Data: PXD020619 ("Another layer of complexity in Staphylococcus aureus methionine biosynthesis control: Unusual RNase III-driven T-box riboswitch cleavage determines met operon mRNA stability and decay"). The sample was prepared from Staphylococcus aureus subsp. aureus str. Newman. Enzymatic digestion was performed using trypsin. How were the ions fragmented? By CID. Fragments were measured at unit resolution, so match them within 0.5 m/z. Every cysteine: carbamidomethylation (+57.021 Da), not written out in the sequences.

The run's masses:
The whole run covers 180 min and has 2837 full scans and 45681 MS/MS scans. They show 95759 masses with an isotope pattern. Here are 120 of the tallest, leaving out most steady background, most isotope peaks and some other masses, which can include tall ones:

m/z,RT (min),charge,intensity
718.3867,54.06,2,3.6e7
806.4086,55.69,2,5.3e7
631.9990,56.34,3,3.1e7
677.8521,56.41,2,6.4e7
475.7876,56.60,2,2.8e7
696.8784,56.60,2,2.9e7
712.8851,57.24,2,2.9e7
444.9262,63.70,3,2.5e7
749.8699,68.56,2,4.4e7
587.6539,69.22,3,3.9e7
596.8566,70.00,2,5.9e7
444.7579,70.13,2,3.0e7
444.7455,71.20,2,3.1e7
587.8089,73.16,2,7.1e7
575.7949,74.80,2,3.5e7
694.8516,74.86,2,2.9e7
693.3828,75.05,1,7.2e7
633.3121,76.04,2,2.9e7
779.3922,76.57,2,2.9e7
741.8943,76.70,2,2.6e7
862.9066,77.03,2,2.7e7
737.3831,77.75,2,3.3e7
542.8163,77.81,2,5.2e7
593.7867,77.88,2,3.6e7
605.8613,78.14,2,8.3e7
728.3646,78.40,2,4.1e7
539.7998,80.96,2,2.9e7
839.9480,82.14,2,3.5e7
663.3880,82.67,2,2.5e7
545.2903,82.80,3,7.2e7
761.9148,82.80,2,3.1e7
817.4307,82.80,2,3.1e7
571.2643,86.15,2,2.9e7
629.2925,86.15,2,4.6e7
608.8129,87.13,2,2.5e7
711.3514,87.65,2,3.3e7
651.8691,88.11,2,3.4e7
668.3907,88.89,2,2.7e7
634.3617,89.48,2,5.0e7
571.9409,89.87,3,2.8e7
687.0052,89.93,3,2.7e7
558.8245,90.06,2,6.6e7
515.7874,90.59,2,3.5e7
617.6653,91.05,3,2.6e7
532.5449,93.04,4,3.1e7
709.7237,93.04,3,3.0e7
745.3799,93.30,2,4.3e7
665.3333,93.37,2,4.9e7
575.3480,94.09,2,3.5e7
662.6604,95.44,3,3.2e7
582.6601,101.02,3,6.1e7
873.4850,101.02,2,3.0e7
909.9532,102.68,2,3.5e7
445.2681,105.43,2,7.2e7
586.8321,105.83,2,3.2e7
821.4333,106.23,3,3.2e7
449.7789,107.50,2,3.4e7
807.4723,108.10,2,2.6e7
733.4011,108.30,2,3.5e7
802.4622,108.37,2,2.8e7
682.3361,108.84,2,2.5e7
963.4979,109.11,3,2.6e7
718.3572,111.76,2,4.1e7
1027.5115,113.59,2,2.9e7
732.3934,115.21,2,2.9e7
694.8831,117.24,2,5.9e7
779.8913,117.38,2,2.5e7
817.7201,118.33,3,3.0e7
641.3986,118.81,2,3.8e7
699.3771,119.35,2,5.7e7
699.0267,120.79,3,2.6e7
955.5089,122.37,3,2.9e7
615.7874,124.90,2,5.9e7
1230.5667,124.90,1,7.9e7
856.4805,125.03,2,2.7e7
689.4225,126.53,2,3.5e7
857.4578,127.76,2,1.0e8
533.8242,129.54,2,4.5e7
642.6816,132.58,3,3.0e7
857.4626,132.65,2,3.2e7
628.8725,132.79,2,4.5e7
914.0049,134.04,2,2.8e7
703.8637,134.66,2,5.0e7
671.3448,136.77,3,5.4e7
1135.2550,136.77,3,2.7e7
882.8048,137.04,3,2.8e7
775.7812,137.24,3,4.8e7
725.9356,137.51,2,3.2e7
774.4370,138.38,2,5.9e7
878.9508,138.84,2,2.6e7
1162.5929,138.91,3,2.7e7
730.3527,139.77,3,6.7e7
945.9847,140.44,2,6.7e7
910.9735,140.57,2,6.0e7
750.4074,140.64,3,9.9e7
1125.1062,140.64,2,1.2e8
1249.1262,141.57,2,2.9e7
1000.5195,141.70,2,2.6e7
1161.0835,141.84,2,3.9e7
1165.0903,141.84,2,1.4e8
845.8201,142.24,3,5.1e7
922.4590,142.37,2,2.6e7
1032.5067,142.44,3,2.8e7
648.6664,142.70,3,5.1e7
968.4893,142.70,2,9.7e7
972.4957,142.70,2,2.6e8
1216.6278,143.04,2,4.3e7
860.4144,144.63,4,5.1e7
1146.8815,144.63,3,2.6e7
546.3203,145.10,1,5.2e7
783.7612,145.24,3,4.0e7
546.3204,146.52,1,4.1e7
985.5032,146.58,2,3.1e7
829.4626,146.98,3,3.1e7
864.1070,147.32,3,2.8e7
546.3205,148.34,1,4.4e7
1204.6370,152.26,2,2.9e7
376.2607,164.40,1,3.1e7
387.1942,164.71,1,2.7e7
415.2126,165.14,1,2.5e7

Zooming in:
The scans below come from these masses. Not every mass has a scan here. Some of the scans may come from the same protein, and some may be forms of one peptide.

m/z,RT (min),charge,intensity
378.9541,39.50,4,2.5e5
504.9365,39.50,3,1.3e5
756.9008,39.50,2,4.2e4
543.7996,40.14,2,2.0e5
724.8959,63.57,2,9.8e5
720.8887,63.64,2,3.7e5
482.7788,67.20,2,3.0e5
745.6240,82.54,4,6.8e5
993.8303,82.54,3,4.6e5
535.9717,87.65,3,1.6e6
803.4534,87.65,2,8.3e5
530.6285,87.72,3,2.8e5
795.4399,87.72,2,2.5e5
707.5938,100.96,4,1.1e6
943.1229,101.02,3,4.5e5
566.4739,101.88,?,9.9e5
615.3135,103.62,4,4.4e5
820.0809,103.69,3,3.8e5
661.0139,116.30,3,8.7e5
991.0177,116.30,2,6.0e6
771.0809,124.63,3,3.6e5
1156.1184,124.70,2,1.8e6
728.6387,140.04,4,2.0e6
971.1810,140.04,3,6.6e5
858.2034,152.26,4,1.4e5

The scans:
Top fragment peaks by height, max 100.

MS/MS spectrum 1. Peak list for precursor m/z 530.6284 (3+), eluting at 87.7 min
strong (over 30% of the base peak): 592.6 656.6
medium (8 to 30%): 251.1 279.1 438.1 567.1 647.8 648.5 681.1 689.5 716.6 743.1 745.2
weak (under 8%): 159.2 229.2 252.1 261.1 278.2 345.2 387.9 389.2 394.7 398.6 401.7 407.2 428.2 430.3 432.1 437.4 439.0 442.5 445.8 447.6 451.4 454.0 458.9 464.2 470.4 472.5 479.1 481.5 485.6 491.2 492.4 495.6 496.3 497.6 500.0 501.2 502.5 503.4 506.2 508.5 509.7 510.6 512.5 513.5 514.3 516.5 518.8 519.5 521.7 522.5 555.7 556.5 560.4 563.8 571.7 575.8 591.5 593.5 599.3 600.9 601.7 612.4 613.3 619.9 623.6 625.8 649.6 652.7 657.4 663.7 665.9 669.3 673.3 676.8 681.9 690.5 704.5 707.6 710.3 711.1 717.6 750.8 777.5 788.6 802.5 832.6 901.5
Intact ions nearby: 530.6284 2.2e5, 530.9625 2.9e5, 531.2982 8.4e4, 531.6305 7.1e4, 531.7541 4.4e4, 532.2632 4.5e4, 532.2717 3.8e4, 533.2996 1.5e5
Match: DYQGKPLVCVGILK
Probability: 0.99
Protein: Hypoxanthine-guanine phosphoribosyltransferase (hpt, P65827)
Fragment assignments: 251.1 (a(2)); 279.1 (b(2)); 389.2 (b(3)-H2O); 407.2 (b(3)); 430.3 (y(4)); 438.1 (y(12) 3+); 500.0 (y(9) 2+); 592.6 (y(11) 2+); 656.6 (y(12) 2+); 689.5 (y(6) or b(6)); 788.6 (y(7)); 802.5 (b(7))

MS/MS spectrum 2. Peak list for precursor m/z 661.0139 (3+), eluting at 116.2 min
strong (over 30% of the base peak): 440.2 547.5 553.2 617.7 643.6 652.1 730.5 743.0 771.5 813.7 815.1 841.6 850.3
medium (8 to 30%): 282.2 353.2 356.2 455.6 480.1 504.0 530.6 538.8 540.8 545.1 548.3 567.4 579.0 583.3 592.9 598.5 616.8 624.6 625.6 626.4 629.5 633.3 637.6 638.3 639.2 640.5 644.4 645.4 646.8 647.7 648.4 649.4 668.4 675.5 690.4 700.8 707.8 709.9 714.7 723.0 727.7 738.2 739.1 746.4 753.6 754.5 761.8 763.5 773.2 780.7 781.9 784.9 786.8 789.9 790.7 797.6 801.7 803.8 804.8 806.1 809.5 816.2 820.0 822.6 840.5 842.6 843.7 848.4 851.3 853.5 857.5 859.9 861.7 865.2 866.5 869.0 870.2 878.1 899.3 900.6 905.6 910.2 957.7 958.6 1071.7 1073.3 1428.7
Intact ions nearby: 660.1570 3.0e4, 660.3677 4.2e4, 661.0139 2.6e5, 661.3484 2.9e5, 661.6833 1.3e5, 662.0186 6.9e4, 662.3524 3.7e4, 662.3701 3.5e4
Match: LLEPNYGGINLEDISAPR(+10.01)
Probability: 0.99
Protein: NADP-dependent malic enzyme, malate dehydrogenase (maeB, A0A0H3K8Z1)
Fragment assignments: 282.2 (y(2)); 353.2 (y(3)); 356.2 (b(3)); 440.2 (y(4)); 553.2 (y(5)); 567.4 (b(5)); 592.9 (b(11) 2+); 626.4 (y(12) 2+); 668.4 (y(6)); 707.8 (y(13) 2+); 730.5 (b(6)); 771.5 (b(14) 2+); 813.7 (y(15) 2+); 815.1 (b(15) 2+); 841.6 (b(16)-H2O 2+); 850.3 (b(16) 2+); 878.1 (y(16) 2+); 899.3 (b(17) 2+); 1071.7 (b(10)); 1428.7 (b(13))

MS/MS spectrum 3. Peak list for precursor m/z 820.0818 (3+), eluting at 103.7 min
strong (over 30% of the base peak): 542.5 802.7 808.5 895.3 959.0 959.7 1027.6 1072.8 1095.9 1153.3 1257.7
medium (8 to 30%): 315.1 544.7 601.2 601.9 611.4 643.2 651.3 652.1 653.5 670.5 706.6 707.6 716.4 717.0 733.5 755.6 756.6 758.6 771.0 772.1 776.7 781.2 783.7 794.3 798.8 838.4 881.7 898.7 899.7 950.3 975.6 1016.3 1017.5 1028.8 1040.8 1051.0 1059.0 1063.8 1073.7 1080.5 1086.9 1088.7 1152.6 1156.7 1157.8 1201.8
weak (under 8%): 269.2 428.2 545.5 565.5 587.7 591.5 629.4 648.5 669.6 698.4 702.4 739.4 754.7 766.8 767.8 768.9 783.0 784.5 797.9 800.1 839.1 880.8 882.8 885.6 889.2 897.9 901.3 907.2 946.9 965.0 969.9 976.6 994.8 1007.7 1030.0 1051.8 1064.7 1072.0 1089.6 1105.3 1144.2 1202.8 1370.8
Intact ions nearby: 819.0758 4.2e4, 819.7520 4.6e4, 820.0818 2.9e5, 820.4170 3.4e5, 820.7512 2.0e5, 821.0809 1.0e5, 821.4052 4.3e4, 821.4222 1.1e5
Match: MHNDLK(+8.01)EVLLTEEDIQNICK(+8.01)
Probability: 0.99
Protein: Hypoxanthine-guanine phosphoribosyltransferase (hpt, P65827)
Fragment assignments: 269.2 (b(2)); 315.1 (y(2)); 542.5 (y(4)); 611.4 (b(5)); 629.4 (y(10) 2+); 652.1 (b(11) 2+); 653.5 (y(5)-NH3); 670.5 (y(5)); 707.6 (b(12)-H2O 2+); 716.4 (b(12) 2+); 733.5 (y(12)-H2O 2+); 772.1 (b(13)-H2O 2+); 776.7 (y(19) 3+); 781.2 (b(13) 2+); 783.7 (y(6) or y(13)-NH3 2+); 895.3 (b(15) 2+); 898.7 (y(7)); 899.7 (y(7) 13C); 950.3 (b(16)-H2O 2+); 959.0 (b(16) 2+); 975.6 (b(8)); 976.6 (b(8) 13C); 1016.3 (b(17) 2+); 1027.6 (y(8)); 1028.8 (y(8) 13C); 1063.8 (b(18)-H2O 2+); 1072.8 (b(18) 2+); 1086.9 (y(18)-H2O 2+); 1088.7 (b(9)); 1089.6 (b(9) 13C); 1095.9 (y(18) 2+); 1152.6 (b(19) 2+); 1156.7 (y(9)); 1157.8 (y(9) 13C); 1201.8 (b(10)); 1202.8 (b(10) 13C); 1257.7 (y(10)); 1370.8 (y(11))

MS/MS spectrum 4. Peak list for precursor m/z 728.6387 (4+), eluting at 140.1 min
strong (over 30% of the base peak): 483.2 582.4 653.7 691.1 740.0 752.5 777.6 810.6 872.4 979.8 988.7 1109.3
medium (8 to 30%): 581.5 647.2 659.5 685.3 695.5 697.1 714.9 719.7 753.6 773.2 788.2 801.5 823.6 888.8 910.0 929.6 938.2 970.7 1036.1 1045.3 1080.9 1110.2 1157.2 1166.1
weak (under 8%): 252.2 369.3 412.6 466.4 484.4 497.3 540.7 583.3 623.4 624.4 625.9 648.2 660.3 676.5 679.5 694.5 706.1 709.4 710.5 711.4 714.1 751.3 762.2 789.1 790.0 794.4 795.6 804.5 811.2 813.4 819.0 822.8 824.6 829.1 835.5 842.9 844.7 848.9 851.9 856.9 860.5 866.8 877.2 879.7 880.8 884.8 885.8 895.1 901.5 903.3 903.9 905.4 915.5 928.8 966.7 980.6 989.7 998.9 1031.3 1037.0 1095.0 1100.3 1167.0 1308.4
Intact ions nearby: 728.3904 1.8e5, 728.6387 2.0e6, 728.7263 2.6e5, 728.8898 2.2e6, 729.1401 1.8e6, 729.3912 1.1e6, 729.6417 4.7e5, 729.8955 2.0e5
Match: ETNIPVFHDDQHGTAIVTLAGLVNALR(+10.01)
Probability: 0.99
Protein: NADP-dependent malic enzyme, malate dehydrogenase (maeB, A0A0H3K8Z1)
Fragment assignments: 369.3 (y(3)); 483.2 (y(4)); 484.4 (y(4) 13C); 582.4 (y(5)); 583.3 (y(5) 13C); 659.5 (b(18) 3+); 695.5 (y(6)); 697.1 (b(19) 3+); 711.4 (y(14) 2+); 740.0 (y(15) 2+ or b(21) 3+); 752.5 (y(7)); 753.6 (y(7) 13C); 777.6 (b(22) 3+); 801.5 (b(7)); 810.6 (b(23) 3+); 823.6 (y(8)); 824.6 (y(8) 13C); 872.4 (y(17) 2+ or b(25) 3+); 888.8 (b(16) 2+ or y(25)-H2O 3+); 910.0 (b(26) 3+); 938.2 (b(17) 2+); 988.7 (b(18) 2+); 1036.1 (b(19)-H2O 2+); 1045.3 (b(19) 2+); 1080.9 (b(20) 2+); 1109.3 (b(21) 2+)

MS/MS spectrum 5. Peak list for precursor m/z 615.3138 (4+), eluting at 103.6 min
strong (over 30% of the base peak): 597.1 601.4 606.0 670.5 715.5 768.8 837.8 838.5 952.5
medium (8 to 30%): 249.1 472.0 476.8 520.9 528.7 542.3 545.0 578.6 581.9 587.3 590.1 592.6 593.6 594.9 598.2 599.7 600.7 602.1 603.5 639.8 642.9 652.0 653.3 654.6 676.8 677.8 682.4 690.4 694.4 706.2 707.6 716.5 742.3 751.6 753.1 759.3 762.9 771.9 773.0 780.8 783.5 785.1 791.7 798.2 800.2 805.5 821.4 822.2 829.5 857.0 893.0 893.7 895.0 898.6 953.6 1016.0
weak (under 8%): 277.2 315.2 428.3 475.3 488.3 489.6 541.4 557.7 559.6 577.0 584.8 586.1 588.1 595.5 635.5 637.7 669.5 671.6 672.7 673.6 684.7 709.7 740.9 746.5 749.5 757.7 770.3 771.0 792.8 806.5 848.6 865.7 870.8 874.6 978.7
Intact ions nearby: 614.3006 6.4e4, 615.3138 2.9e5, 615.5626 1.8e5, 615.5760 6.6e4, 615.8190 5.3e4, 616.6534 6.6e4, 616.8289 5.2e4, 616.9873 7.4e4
The same neutral mass as scan 3, in a different charge state and at about the same time. Recurring here: scan 3's b(11) 2+, b(15) 2+, b(17) 2+, y(2), y(4), y(5) and y(7).
Match: MHNDLK(+8.01)EVLLTEEDIQNICK(+8.01)
Probability: 0.99
Protein: Hypoxanthine-guanine phosphoribosyltransferase (hpt, P65827)
Fragment assignments: 315.2 (y(2)); 428.3 (y(3)); 542.3 (y(4)); 545.0 (b(9) 2+); 597.1 (b(15) 3+); 601.4 (b(10) 2+); 652.0 (b(11) 2+); 670.5 (y(5)); 671.6 (y(5) 13C); 715.5 (b(18) 3+); 742.3 (y(12) 2+); 768.8 (b(19) 3+); 783.5 (y(6)); 838.5 (b(14) 2+); 895.0 (b(15) 2+); 898.6 (y(7)); 1016.0 (b(17) 2+)

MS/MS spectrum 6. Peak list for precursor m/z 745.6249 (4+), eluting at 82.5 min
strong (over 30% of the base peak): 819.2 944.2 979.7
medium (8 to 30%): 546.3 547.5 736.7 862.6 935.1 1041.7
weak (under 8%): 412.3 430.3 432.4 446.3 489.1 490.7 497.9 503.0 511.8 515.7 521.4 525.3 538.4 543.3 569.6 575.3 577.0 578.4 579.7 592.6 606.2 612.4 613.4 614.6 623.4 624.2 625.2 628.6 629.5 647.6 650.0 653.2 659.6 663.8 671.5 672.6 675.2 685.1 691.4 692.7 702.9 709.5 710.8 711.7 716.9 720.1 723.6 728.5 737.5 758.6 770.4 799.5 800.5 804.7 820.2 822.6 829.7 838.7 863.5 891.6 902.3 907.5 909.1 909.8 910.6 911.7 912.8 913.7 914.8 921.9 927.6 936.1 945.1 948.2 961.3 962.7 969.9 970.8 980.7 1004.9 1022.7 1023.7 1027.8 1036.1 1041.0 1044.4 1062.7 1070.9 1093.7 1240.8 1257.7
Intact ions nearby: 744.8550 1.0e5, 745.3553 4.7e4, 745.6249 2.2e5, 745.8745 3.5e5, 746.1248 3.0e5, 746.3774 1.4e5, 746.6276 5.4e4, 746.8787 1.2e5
Match: VTNK(+8.01)EELSLAYSPGVAEPCK(+8.01)DIYEDK(+8.01)
Probability: 0.99
Protein: NADP-dependent malic enzyme, malate dehydrogenase (maeB, A0A0H3K8Z1)
Fragment assignments: 546.3 (y(14) 3+); 770.4 (y(13) 2+); 819.2 (y(14) 2+); 822.6 (b(7)); 862.6 (y(15) 2+); 935.1 (y(16)-H2O 2+); 944.2 (y(16) 2+); 979.7 (y(17) 2+); 1022.7 (b(9)); 1023.7 (b(9) 13C); 1036.1 (y(18) 2+)

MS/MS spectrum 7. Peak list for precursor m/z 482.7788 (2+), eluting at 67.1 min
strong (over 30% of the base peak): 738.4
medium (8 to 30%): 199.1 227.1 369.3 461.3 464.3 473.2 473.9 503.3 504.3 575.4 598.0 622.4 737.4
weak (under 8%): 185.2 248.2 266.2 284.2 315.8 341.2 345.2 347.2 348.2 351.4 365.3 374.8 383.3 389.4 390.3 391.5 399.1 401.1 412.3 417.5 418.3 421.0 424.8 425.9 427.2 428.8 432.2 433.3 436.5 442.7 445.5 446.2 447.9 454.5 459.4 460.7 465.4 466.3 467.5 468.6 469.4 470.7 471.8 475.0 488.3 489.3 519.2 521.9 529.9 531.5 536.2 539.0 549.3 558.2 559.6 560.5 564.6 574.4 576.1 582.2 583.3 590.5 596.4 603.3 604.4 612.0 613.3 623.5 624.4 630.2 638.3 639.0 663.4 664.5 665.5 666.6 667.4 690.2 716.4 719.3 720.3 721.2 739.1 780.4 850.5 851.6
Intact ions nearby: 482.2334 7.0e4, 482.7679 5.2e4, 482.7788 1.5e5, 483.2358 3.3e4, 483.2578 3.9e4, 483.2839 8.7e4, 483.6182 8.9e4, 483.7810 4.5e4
Match: LLYAYGVR(+10.01)
Probability: 0.99
Protein: NADP-dependent malic enzyme, malate dehydrogenase (maeB, A0A0H3K8Z1)
Fragment assignments: 185.2 (y(1)); 199.1 (a(2)); 227.1 (b(2)); 284.2 (y(2)); 341.2 (y(3)); 390.3 (b(3)); 433.3 (a(4)); 461.3 (b(4)); 473.9 (p-H2O 2+); 504.3 (y(4)); 575.4 (y(5)); 624.4 (b(5)); 738.4 (y(6)); 851.6 (y(7))

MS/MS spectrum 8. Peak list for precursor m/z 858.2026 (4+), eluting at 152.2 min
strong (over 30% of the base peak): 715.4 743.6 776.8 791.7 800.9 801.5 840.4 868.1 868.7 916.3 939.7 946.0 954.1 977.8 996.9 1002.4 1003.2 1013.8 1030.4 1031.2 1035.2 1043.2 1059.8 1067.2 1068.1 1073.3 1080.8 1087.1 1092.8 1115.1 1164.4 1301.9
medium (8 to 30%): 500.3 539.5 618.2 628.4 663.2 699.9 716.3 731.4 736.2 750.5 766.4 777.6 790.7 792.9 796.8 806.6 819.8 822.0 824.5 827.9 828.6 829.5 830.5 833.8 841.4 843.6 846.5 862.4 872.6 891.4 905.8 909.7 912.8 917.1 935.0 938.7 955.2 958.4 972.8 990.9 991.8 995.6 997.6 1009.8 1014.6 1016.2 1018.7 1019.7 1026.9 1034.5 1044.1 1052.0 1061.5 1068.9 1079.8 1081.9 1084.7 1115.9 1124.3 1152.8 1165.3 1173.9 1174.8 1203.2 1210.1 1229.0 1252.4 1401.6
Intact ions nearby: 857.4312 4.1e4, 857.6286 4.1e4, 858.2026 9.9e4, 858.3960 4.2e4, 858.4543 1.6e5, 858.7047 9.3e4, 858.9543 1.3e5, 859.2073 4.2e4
Match: DK(+8.01)IEGSLEEVVK(+8.01)DADVFIGVSVANALSQDMVK(+8.01)
Probability: 0.99
Protein: NADP-dependent malic enzyme, malate dehydrogenase (maeB, A0A0H3K8Z1)
Fragment assignments: 500.3 (y(4)); 628.4 (y(5)); 715.4 (y(6)); 716.3 (y(6) 13C); 828.6 (y(7)); 829.5 (y(7) 13C); 872.6 (b(16) 2+); 946.0 (b(17) 2+); 977.8 (b(28) 3+ or y(19)-H2O 2+); 1002.4 (b(18) 2+); 1059.8 (b(30) 3+); 1080.8 (b(20) 2+); 1084.7 (y(10)); 1092.8 (b(31) 3+); 1124.3 (b(21) 2+); 1173.9 (b(22) 2+); 1301.9 (b(25) 2+)

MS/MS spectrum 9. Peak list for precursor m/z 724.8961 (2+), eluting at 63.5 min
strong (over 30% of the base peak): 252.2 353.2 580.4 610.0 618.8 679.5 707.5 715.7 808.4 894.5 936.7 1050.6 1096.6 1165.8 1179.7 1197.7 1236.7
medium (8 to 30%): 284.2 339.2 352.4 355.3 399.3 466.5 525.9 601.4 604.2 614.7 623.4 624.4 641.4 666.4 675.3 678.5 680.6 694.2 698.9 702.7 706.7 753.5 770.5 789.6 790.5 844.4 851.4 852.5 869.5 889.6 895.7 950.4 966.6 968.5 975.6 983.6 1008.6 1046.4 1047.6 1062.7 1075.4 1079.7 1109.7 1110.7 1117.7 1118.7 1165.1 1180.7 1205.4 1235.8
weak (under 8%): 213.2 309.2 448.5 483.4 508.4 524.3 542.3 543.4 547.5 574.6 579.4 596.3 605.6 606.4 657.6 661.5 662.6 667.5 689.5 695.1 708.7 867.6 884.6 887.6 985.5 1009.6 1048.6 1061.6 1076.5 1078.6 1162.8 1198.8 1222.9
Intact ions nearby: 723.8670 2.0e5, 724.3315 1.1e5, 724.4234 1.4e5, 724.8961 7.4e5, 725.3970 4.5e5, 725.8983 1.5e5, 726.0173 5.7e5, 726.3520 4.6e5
Match: VLADNQEVNLTPK(+8.01)
Probability: 0.99
Protein: Transcriptional regulatory protein SrrA (srrA, Q9L524)
Fragment assignments: 213.2 (b(2)); 252.2 (y(2)); 284.2 (b(3)); 353.2 (y(3)); 399.3 (b(4)); 466.5 (y(4)); 525.9 (y(9) 2+); 580.4 (y(5)); 618.8 (y(11) 2+); 623.4 (b(6)-H2O); 624.4 (b(6)-NH3); 641.4 (b(6)); 661.5 (y(6)-H2O); 679.5 (y(6)); 680.6 (y(6) 13C); 715.7 (p-H2O 2+); 770.5 (b(7)); 808.4 (y(7)); 851.4 (b(8)-H2O); 852.5 (b(8)-NH3); 869.5 (b(8)); 936.7 (y(8)); 966.6 (b(9)-NH3); 983.6 (b(9)); 1050.6 (y(9)); 1078.6 (b(10)-H2O); 1096.6 (b(10)); 1165.8 (y(10)); 1179.7 (b(11)-H2O); 1197.7 (b(11)); 1198.8 (b(11) 13C); 1236.7 (y(11))

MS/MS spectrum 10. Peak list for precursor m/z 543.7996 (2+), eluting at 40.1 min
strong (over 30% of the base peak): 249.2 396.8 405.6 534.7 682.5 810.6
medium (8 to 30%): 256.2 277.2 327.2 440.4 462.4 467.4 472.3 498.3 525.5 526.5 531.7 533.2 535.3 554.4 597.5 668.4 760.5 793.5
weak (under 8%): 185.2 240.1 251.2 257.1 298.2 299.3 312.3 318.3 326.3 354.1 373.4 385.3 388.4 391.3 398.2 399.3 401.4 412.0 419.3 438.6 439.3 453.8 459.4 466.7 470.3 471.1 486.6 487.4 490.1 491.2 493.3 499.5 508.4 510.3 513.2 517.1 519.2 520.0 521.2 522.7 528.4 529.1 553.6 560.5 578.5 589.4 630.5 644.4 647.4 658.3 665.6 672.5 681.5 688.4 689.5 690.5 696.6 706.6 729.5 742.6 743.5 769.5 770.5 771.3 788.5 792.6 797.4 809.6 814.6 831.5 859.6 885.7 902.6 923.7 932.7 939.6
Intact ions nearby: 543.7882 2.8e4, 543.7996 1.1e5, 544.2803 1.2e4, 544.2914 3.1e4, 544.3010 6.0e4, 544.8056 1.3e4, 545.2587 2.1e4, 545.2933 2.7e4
Match: YIQQNLAAR(+10.01)
Probability: 0.99
Protein: Uncharacterized protein (NWMN_0619, A0A0H3K6L6)
Fragment assignments: 185.2 (y(1)); 249.2 (a(2)); 256.2 (y(2)); 277.2 (b(2)); 327.2 (y(3)); 388.4 (b(3)-NH3); 405.6 (y(7) 2+); 440.4 (y(4)); 462.4 (y(8) 2+); 533.2 (b(4)); 534.7 (p-H2O 2+); 554.4 (y(5)); 647.4 (b(5)); 682.5 (y(6)); 743.5 (b(6)-NH3); 760.5 (b(6)); 793.5 (y(7)-NH3); 810.6 (y(7)); 831.5 (b(7)); 902.6 (b(8)); 923.7 (y(8))

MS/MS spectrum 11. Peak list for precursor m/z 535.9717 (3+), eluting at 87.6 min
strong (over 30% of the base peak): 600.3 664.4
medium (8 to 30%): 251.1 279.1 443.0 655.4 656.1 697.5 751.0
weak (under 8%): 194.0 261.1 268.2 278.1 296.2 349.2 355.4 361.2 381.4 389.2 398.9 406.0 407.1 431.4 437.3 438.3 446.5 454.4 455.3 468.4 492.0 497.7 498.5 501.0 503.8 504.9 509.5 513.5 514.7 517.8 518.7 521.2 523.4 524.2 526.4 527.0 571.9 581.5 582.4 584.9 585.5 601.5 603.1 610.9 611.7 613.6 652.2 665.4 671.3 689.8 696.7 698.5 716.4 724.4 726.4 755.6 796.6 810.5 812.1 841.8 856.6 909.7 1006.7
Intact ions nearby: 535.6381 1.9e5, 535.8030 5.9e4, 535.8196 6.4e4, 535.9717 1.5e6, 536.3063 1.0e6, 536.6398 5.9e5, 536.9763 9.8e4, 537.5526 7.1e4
Relative to scan 1, the neutral mass is about 16.03 Da heavier. Shared peaks include that scan's b(2) and b(3). Moved by the same mass, divided by the ion's charge: scan 1's y(12) 2+ to 664.4.
Match: DYQGK(+8.01)PLVCVGILK(+8.01)
Probability: 0.99
Protein: Hypoxanthine-guanine phosphoribosyltransferase (hpt, P65827)
Fragment assignments: 251.1 (a(2)); 279.1 (b(2)); 389.2 (b(3)-H2O); 407.1 (b(3)); 503.8 (y(9) 2+); 571.9 (y(10) 2+); 600.3 (b(5) or y(11) 2+); 656.1 (y(12)-NH3 2+); 664.4 (y(12) 2+); 697.5 (y(6) or b(6)); 810.5 (b(7)); 1006.7 (y(9))

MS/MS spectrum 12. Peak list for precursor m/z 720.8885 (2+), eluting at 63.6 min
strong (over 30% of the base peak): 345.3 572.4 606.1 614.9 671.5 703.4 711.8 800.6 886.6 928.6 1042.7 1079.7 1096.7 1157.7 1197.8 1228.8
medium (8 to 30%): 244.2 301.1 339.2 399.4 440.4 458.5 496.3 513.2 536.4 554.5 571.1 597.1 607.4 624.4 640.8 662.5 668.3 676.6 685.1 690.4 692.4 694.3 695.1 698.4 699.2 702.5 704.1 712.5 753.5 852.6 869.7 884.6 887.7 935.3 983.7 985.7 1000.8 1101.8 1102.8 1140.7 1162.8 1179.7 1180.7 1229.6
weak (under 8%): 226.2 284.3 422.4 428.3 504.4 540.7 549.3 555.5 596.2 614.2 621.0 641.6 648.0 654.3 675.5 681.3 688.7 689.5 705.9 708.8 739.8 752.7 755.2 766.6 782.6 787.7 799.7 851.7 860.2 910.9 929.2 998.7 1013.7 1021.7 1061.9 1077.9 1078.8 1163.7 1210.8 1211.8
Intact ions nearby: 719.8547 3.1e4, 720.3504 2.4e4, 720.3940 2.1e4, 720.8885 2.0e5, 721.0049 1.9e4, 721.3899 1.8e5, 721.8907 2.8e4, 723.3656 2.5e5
Against scan 9, this peptide measures about 8.02 Da lighter. Shared peaks include scan 9's b(3), b(4), b(8), b(9), b(10) and b(11). Moved by the same mass: that scan's y(2) to 244.2, y(3) to 345.3, y(4) to 458.5, y(5) to 572.4, y(6) to 671.5.
Match: VLADNQEVNLTPK
Probability: 0.99
Protein: Transcriptional regulatory protein SrrA (srrA, Q9L524)
Fragment assignments: 226.2 (y(2)-H2O); 244.2 (y(2)); 284.3 (b(3)); 345.3 (y(3)); 399.4 (b(4)); 440.4 (y(4)-H2O); 458.5 (y(4)); 496.3 (b(5)-NH3); 513.2 (b(5)); 554.5 (y(5)-H2O); 572.4 (y(5)); 614.9 (y(11) 2+); 624.4 (b(6)-NH3); 671.5 (y(6)); 711.8 (p-H2O 2+); 753.5 (b(7)-NH3); 782.6 (y(7)-H2O); 800.6 (y(7)); 851.7 (b(8)-H2O); 852.6 (b(8)-NH3); 869.7 (b(8)); 928.6 (y(8)); 983.7 (b(9)); 1042.7 (y(9)); 1078.8 (b(10)-H2O); 1079.7 (b(10)-NH3); 1096.7 (b(10)); 1140.7 (y(10)-NH3); 1157.7 (y(10)); 1179.7 (b(11)-H2O); 1197.8 (b(11)); 1210.8 (y(11)-H2O); 1228.8 (y(11)); 1229.6 (y(11) 13C)

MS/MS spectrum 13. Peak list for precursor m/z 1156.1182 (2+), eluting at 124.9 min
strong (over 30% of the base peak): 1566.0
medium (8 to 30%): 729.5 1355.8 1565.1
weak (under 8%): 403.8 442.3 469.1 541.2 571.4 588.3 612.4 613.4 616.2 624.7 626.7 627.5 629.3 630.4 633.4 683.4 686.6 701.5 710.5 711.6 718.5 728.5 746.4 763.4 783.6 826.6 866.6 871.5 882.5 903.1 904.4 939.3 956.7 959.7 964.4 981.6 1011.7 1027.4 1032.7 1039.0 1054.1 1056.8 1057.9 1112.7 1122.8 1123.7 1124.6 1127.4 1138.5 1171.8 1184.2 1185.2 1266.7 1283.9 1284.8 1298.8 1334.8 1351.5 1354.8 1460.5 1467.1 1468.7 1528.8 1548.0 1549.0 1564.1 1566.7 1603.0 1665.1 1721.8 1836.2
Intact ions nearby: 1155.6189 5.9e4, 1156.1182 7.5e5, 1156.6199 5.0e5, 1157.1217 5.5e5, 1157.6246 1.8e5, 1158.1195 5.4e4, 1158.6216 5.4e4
Match: SFAGINGVPIALNTTDTEEIIK(+8.01)
Probability: 0.99
Protein: NADP-dependent malic enzyme, malate dehydrogenase (maeB, A0A0H3K8Z1)
Fragment assignments: 629.3 (b(7)-H2O); 718.5 (a(8)); 728.5 (b(8)-H2O); 729.5 (b(8)-NH3); 746.4 (b(8)); 826.6 (b(9)-NH3); 1171.8 (y(10)); 1284.8 (y(11)); 1355.8 (y(12) or b(14)); 1548.0 (y(14)-H2O); 1549.0 (y(14)-H2O 13C); 1566.0 (y(14)); 1836.2 (y(17))

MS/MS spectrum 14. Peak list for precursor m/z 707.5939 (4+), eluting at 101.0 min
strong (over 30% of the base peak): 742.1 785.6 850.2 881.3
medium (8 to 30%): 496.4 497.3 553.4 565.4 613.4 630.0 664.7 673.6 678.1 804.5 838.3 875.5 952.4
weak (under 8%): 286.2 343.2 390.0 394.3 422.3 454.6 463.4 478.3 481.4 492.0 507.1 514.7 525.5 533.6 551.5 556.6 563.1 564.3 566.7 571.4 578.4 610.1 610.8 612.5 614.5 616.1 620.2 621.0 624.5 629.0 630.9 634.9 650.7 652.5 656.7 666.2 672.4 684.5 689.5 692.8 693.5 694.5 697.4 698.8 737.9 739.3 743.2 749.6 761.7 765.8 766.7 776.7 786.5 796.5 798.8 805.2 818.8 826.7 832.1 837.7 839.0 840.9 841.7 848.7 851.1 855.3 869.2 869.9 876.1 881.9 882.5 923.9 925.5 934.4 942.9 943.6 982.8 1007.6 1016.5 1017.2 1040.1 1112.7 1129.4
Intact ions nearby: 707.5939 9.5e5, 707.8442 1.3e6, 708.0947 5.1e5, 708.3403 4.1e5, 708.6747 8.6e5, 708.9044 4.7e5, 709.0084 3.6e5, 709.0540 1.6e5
Match: GEETNR(+10.01)VEGFESGADDYIVK(+8.01)PFSPR(+10.01)
Probability: 0.99
Protein: Transcriptional regulatory protein SrrA (srrA, Q9L524)
Fragment assignments: 565.4 (b(10) 2+); 613.4 (y(5)); 614.5 (y(5) 13C); 630.0 (b(11) 2+); 664.7 (b(12)-H2O 2+ or b(12)-NH3 2+); 673.6 (b(12) 2+); 678.1 (y(11) 2+ or y(18) 3+); 697.4 (b(6)); 742.1 (y(13) 2+); 785.6 (y(14) 2+); 796.5 (b(7)); 804.5 (y(21) 3+); 838.3 (y(22) 3+); 850.2 (y(15) 2+); 881.3 (y(23) 3+); 952.4 (y(17) 2+)

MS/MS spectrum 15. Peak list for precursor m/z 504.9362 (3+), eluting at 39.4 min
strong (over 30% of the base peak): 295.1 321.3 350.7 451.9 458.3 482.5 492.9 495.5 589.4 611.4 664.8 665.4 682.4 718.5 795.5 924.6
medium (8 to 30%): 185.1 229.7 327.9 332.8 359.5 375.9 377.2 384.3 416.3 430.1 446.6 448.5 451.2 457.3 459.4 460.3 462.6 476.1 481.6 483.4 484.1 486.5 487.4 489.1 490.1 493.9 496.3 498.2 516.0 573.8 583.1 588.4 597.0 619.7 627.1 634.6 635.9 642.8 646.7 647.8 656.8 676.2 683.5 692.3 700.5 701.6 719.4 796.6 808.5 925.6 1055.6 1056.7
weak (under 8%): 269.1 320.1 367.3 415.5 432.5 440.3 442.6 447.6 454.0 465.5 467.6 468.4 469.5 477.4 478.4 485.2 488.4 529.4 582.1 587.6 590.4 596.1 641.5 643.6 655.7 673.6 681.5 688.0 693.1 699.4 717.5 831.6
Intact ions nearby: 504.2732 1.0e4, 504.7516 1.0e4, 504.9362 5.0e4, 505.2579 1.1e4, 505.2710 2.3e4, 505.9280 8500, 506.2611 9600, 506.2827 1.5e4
Match: SLR(+10.01)DEALEMHK(+8.01)R(+10.01)
Probability: 0.99
Protein: NADP-dependent malic enzyme, malate dehydrogenase (maeB, A0A0H3K8Z1)
Fragment assignments: 185.1 (y(1)); 229.7 (y(3) 2+); 321.3 (y(2)); 332.8 (b(6)-H2O 2+); 367.3 (b(3)); 416.3 (y(6) 2+); 440.3 (y(3)-H2O); 451.9 (y(7) 2+); 458.3 (y(3)); 459.4 (y(3) 13C); 482.5 (b(4)); 483.4 (b(4) 13C); 573.8 (y(9) 2+); 589.4 (y(4)); 590.4 (y(4) 13C); 597.0 (b(10) 2+); 611.4 (b(5)); 664.8 (b(11) 2+); 682.4 (b(6)); 683.5 (b(6) 13C); 700.5 (y(5)-H2O); 718.5 (y(5)); 719.4 (y(5) 13C); 795.5 (b(7)); 796.6 (b(7) 13C); 831.6 (y(6)); 924.6 (b(8)); 925.6 (b(8) 13C); 1055.6 (b(9)); 1056.7 (b(9) 13C)

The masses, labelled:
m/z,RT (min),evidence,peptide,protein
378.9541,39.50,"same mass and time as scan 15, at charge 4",SLR(+10.01)DEALEMHK(+8.01)R(+10.01),maeB
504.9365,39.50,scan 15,SLR(+10.01)DEALEMHK(+8.01)R(+10.01),maeB
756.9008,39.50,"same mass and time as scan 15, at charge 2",SLR(+10.01)DEALEMHK(+8.01)R(+10.01),maeB
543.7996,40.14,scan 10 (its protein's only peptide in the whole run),YIQQNLAAR(+10.01),Uncharacterized protein (A0A0H3K6L6) (rests on one peptide)
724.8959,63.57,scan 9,VLADNQEVNLTPK(+8.01),srrA
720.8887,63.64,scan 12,VLADNQEVNLTPK,srrA
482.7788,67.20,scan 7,LLYAYGVR(+10.01),maeB
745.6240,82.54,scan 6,VTNK(+8.01)EELSLAYSPGVAEPCK(+8.01)DIYEDK(+8.01),maeB
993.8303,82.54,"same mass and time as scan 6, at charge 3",VTNK(+8.01)EELSLAYSPGVAEPCK(+8.01)DIYEDK(+8.01),maeB
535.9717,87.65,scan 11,DYQGK(+8.01)PLVCVGILK(+8.01),hpt
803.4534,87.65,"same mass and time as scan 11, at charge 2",DYQGK(+8.01)PLVCVGILK(+8.01),hpt
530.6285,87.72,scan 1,DYQGKPLVCVGILK,hpt
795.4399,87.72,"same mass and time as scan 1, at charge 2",DYQGKPLVCVGILK,hpt
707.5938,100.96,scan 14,GEETNR(+10.01)VEGFESGADDYIVK(+8.01)PFSPR(+10.01),srrA
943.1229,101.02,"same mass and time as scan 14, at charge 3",GEETNR(+10.01)VEGFESGADDYIVK(+8.01)PFSPR(+10.01),srrA
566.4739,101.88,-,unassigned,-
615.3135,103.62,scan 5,MHNDLK(+8.01)EVLLTEEDIQNICK(+8.01),hpt
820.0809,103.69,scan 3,MHNDLK(+8.01)EVLLTEEDIQNICK(+8.01),hpt
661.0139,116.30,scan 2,LLEPNYGGINLEDISAPR(+10.01),maeB
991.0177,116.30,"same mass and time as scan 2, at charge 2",LLEPNYGGINLEDISAPR(+10.01),maeB
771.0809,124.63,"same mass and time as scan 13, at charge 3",SFAGINGVPIALNTTDTEEIIK(+8.01),maeB
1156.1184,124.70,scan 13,SFAGINGVPIALNTTDTEEIIK(+8.01),maeB
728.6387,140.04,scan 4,ETNIPVFHDDQHGTAIVTLAGLVNALR(+10.01),maeB
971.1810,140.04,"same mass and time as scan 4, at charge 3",ETNIPVFHDDQHGTAIVTLAGLVNALR(+10.01),maeB
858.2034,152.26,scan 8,DK(+8.01)IEGSLEEVVK(+8.01)DADVFIGVSVANALSQDMVK(+8.01),maeB

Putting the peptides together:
- Scans 1, 3, 5 and 11: 2 peptides of Hypoxanthine-guanine phosphoribosyltransferase (hpt, P65827). These scans cover residues 1-20 and 29-42 of its 179 residues.
- Scans 2, 4, 6, 7, 8, 13 and 15: 7 peptides of NADP-dependent malic enzyme, malate dehydrogenase (maeB, A0A0H3K8Z1). These scans cover residues 2-13, 26-51, 97-118, 122-139, 150-176, 202-209 and 242-273 of its 409 residues.
- Scans 9, 12 and 14: 2 peptides of Transcriptional regulatory protein SrrA (srrA, Q9L524). These scans cover residues 83-107 and 150-162 of its 241 residues.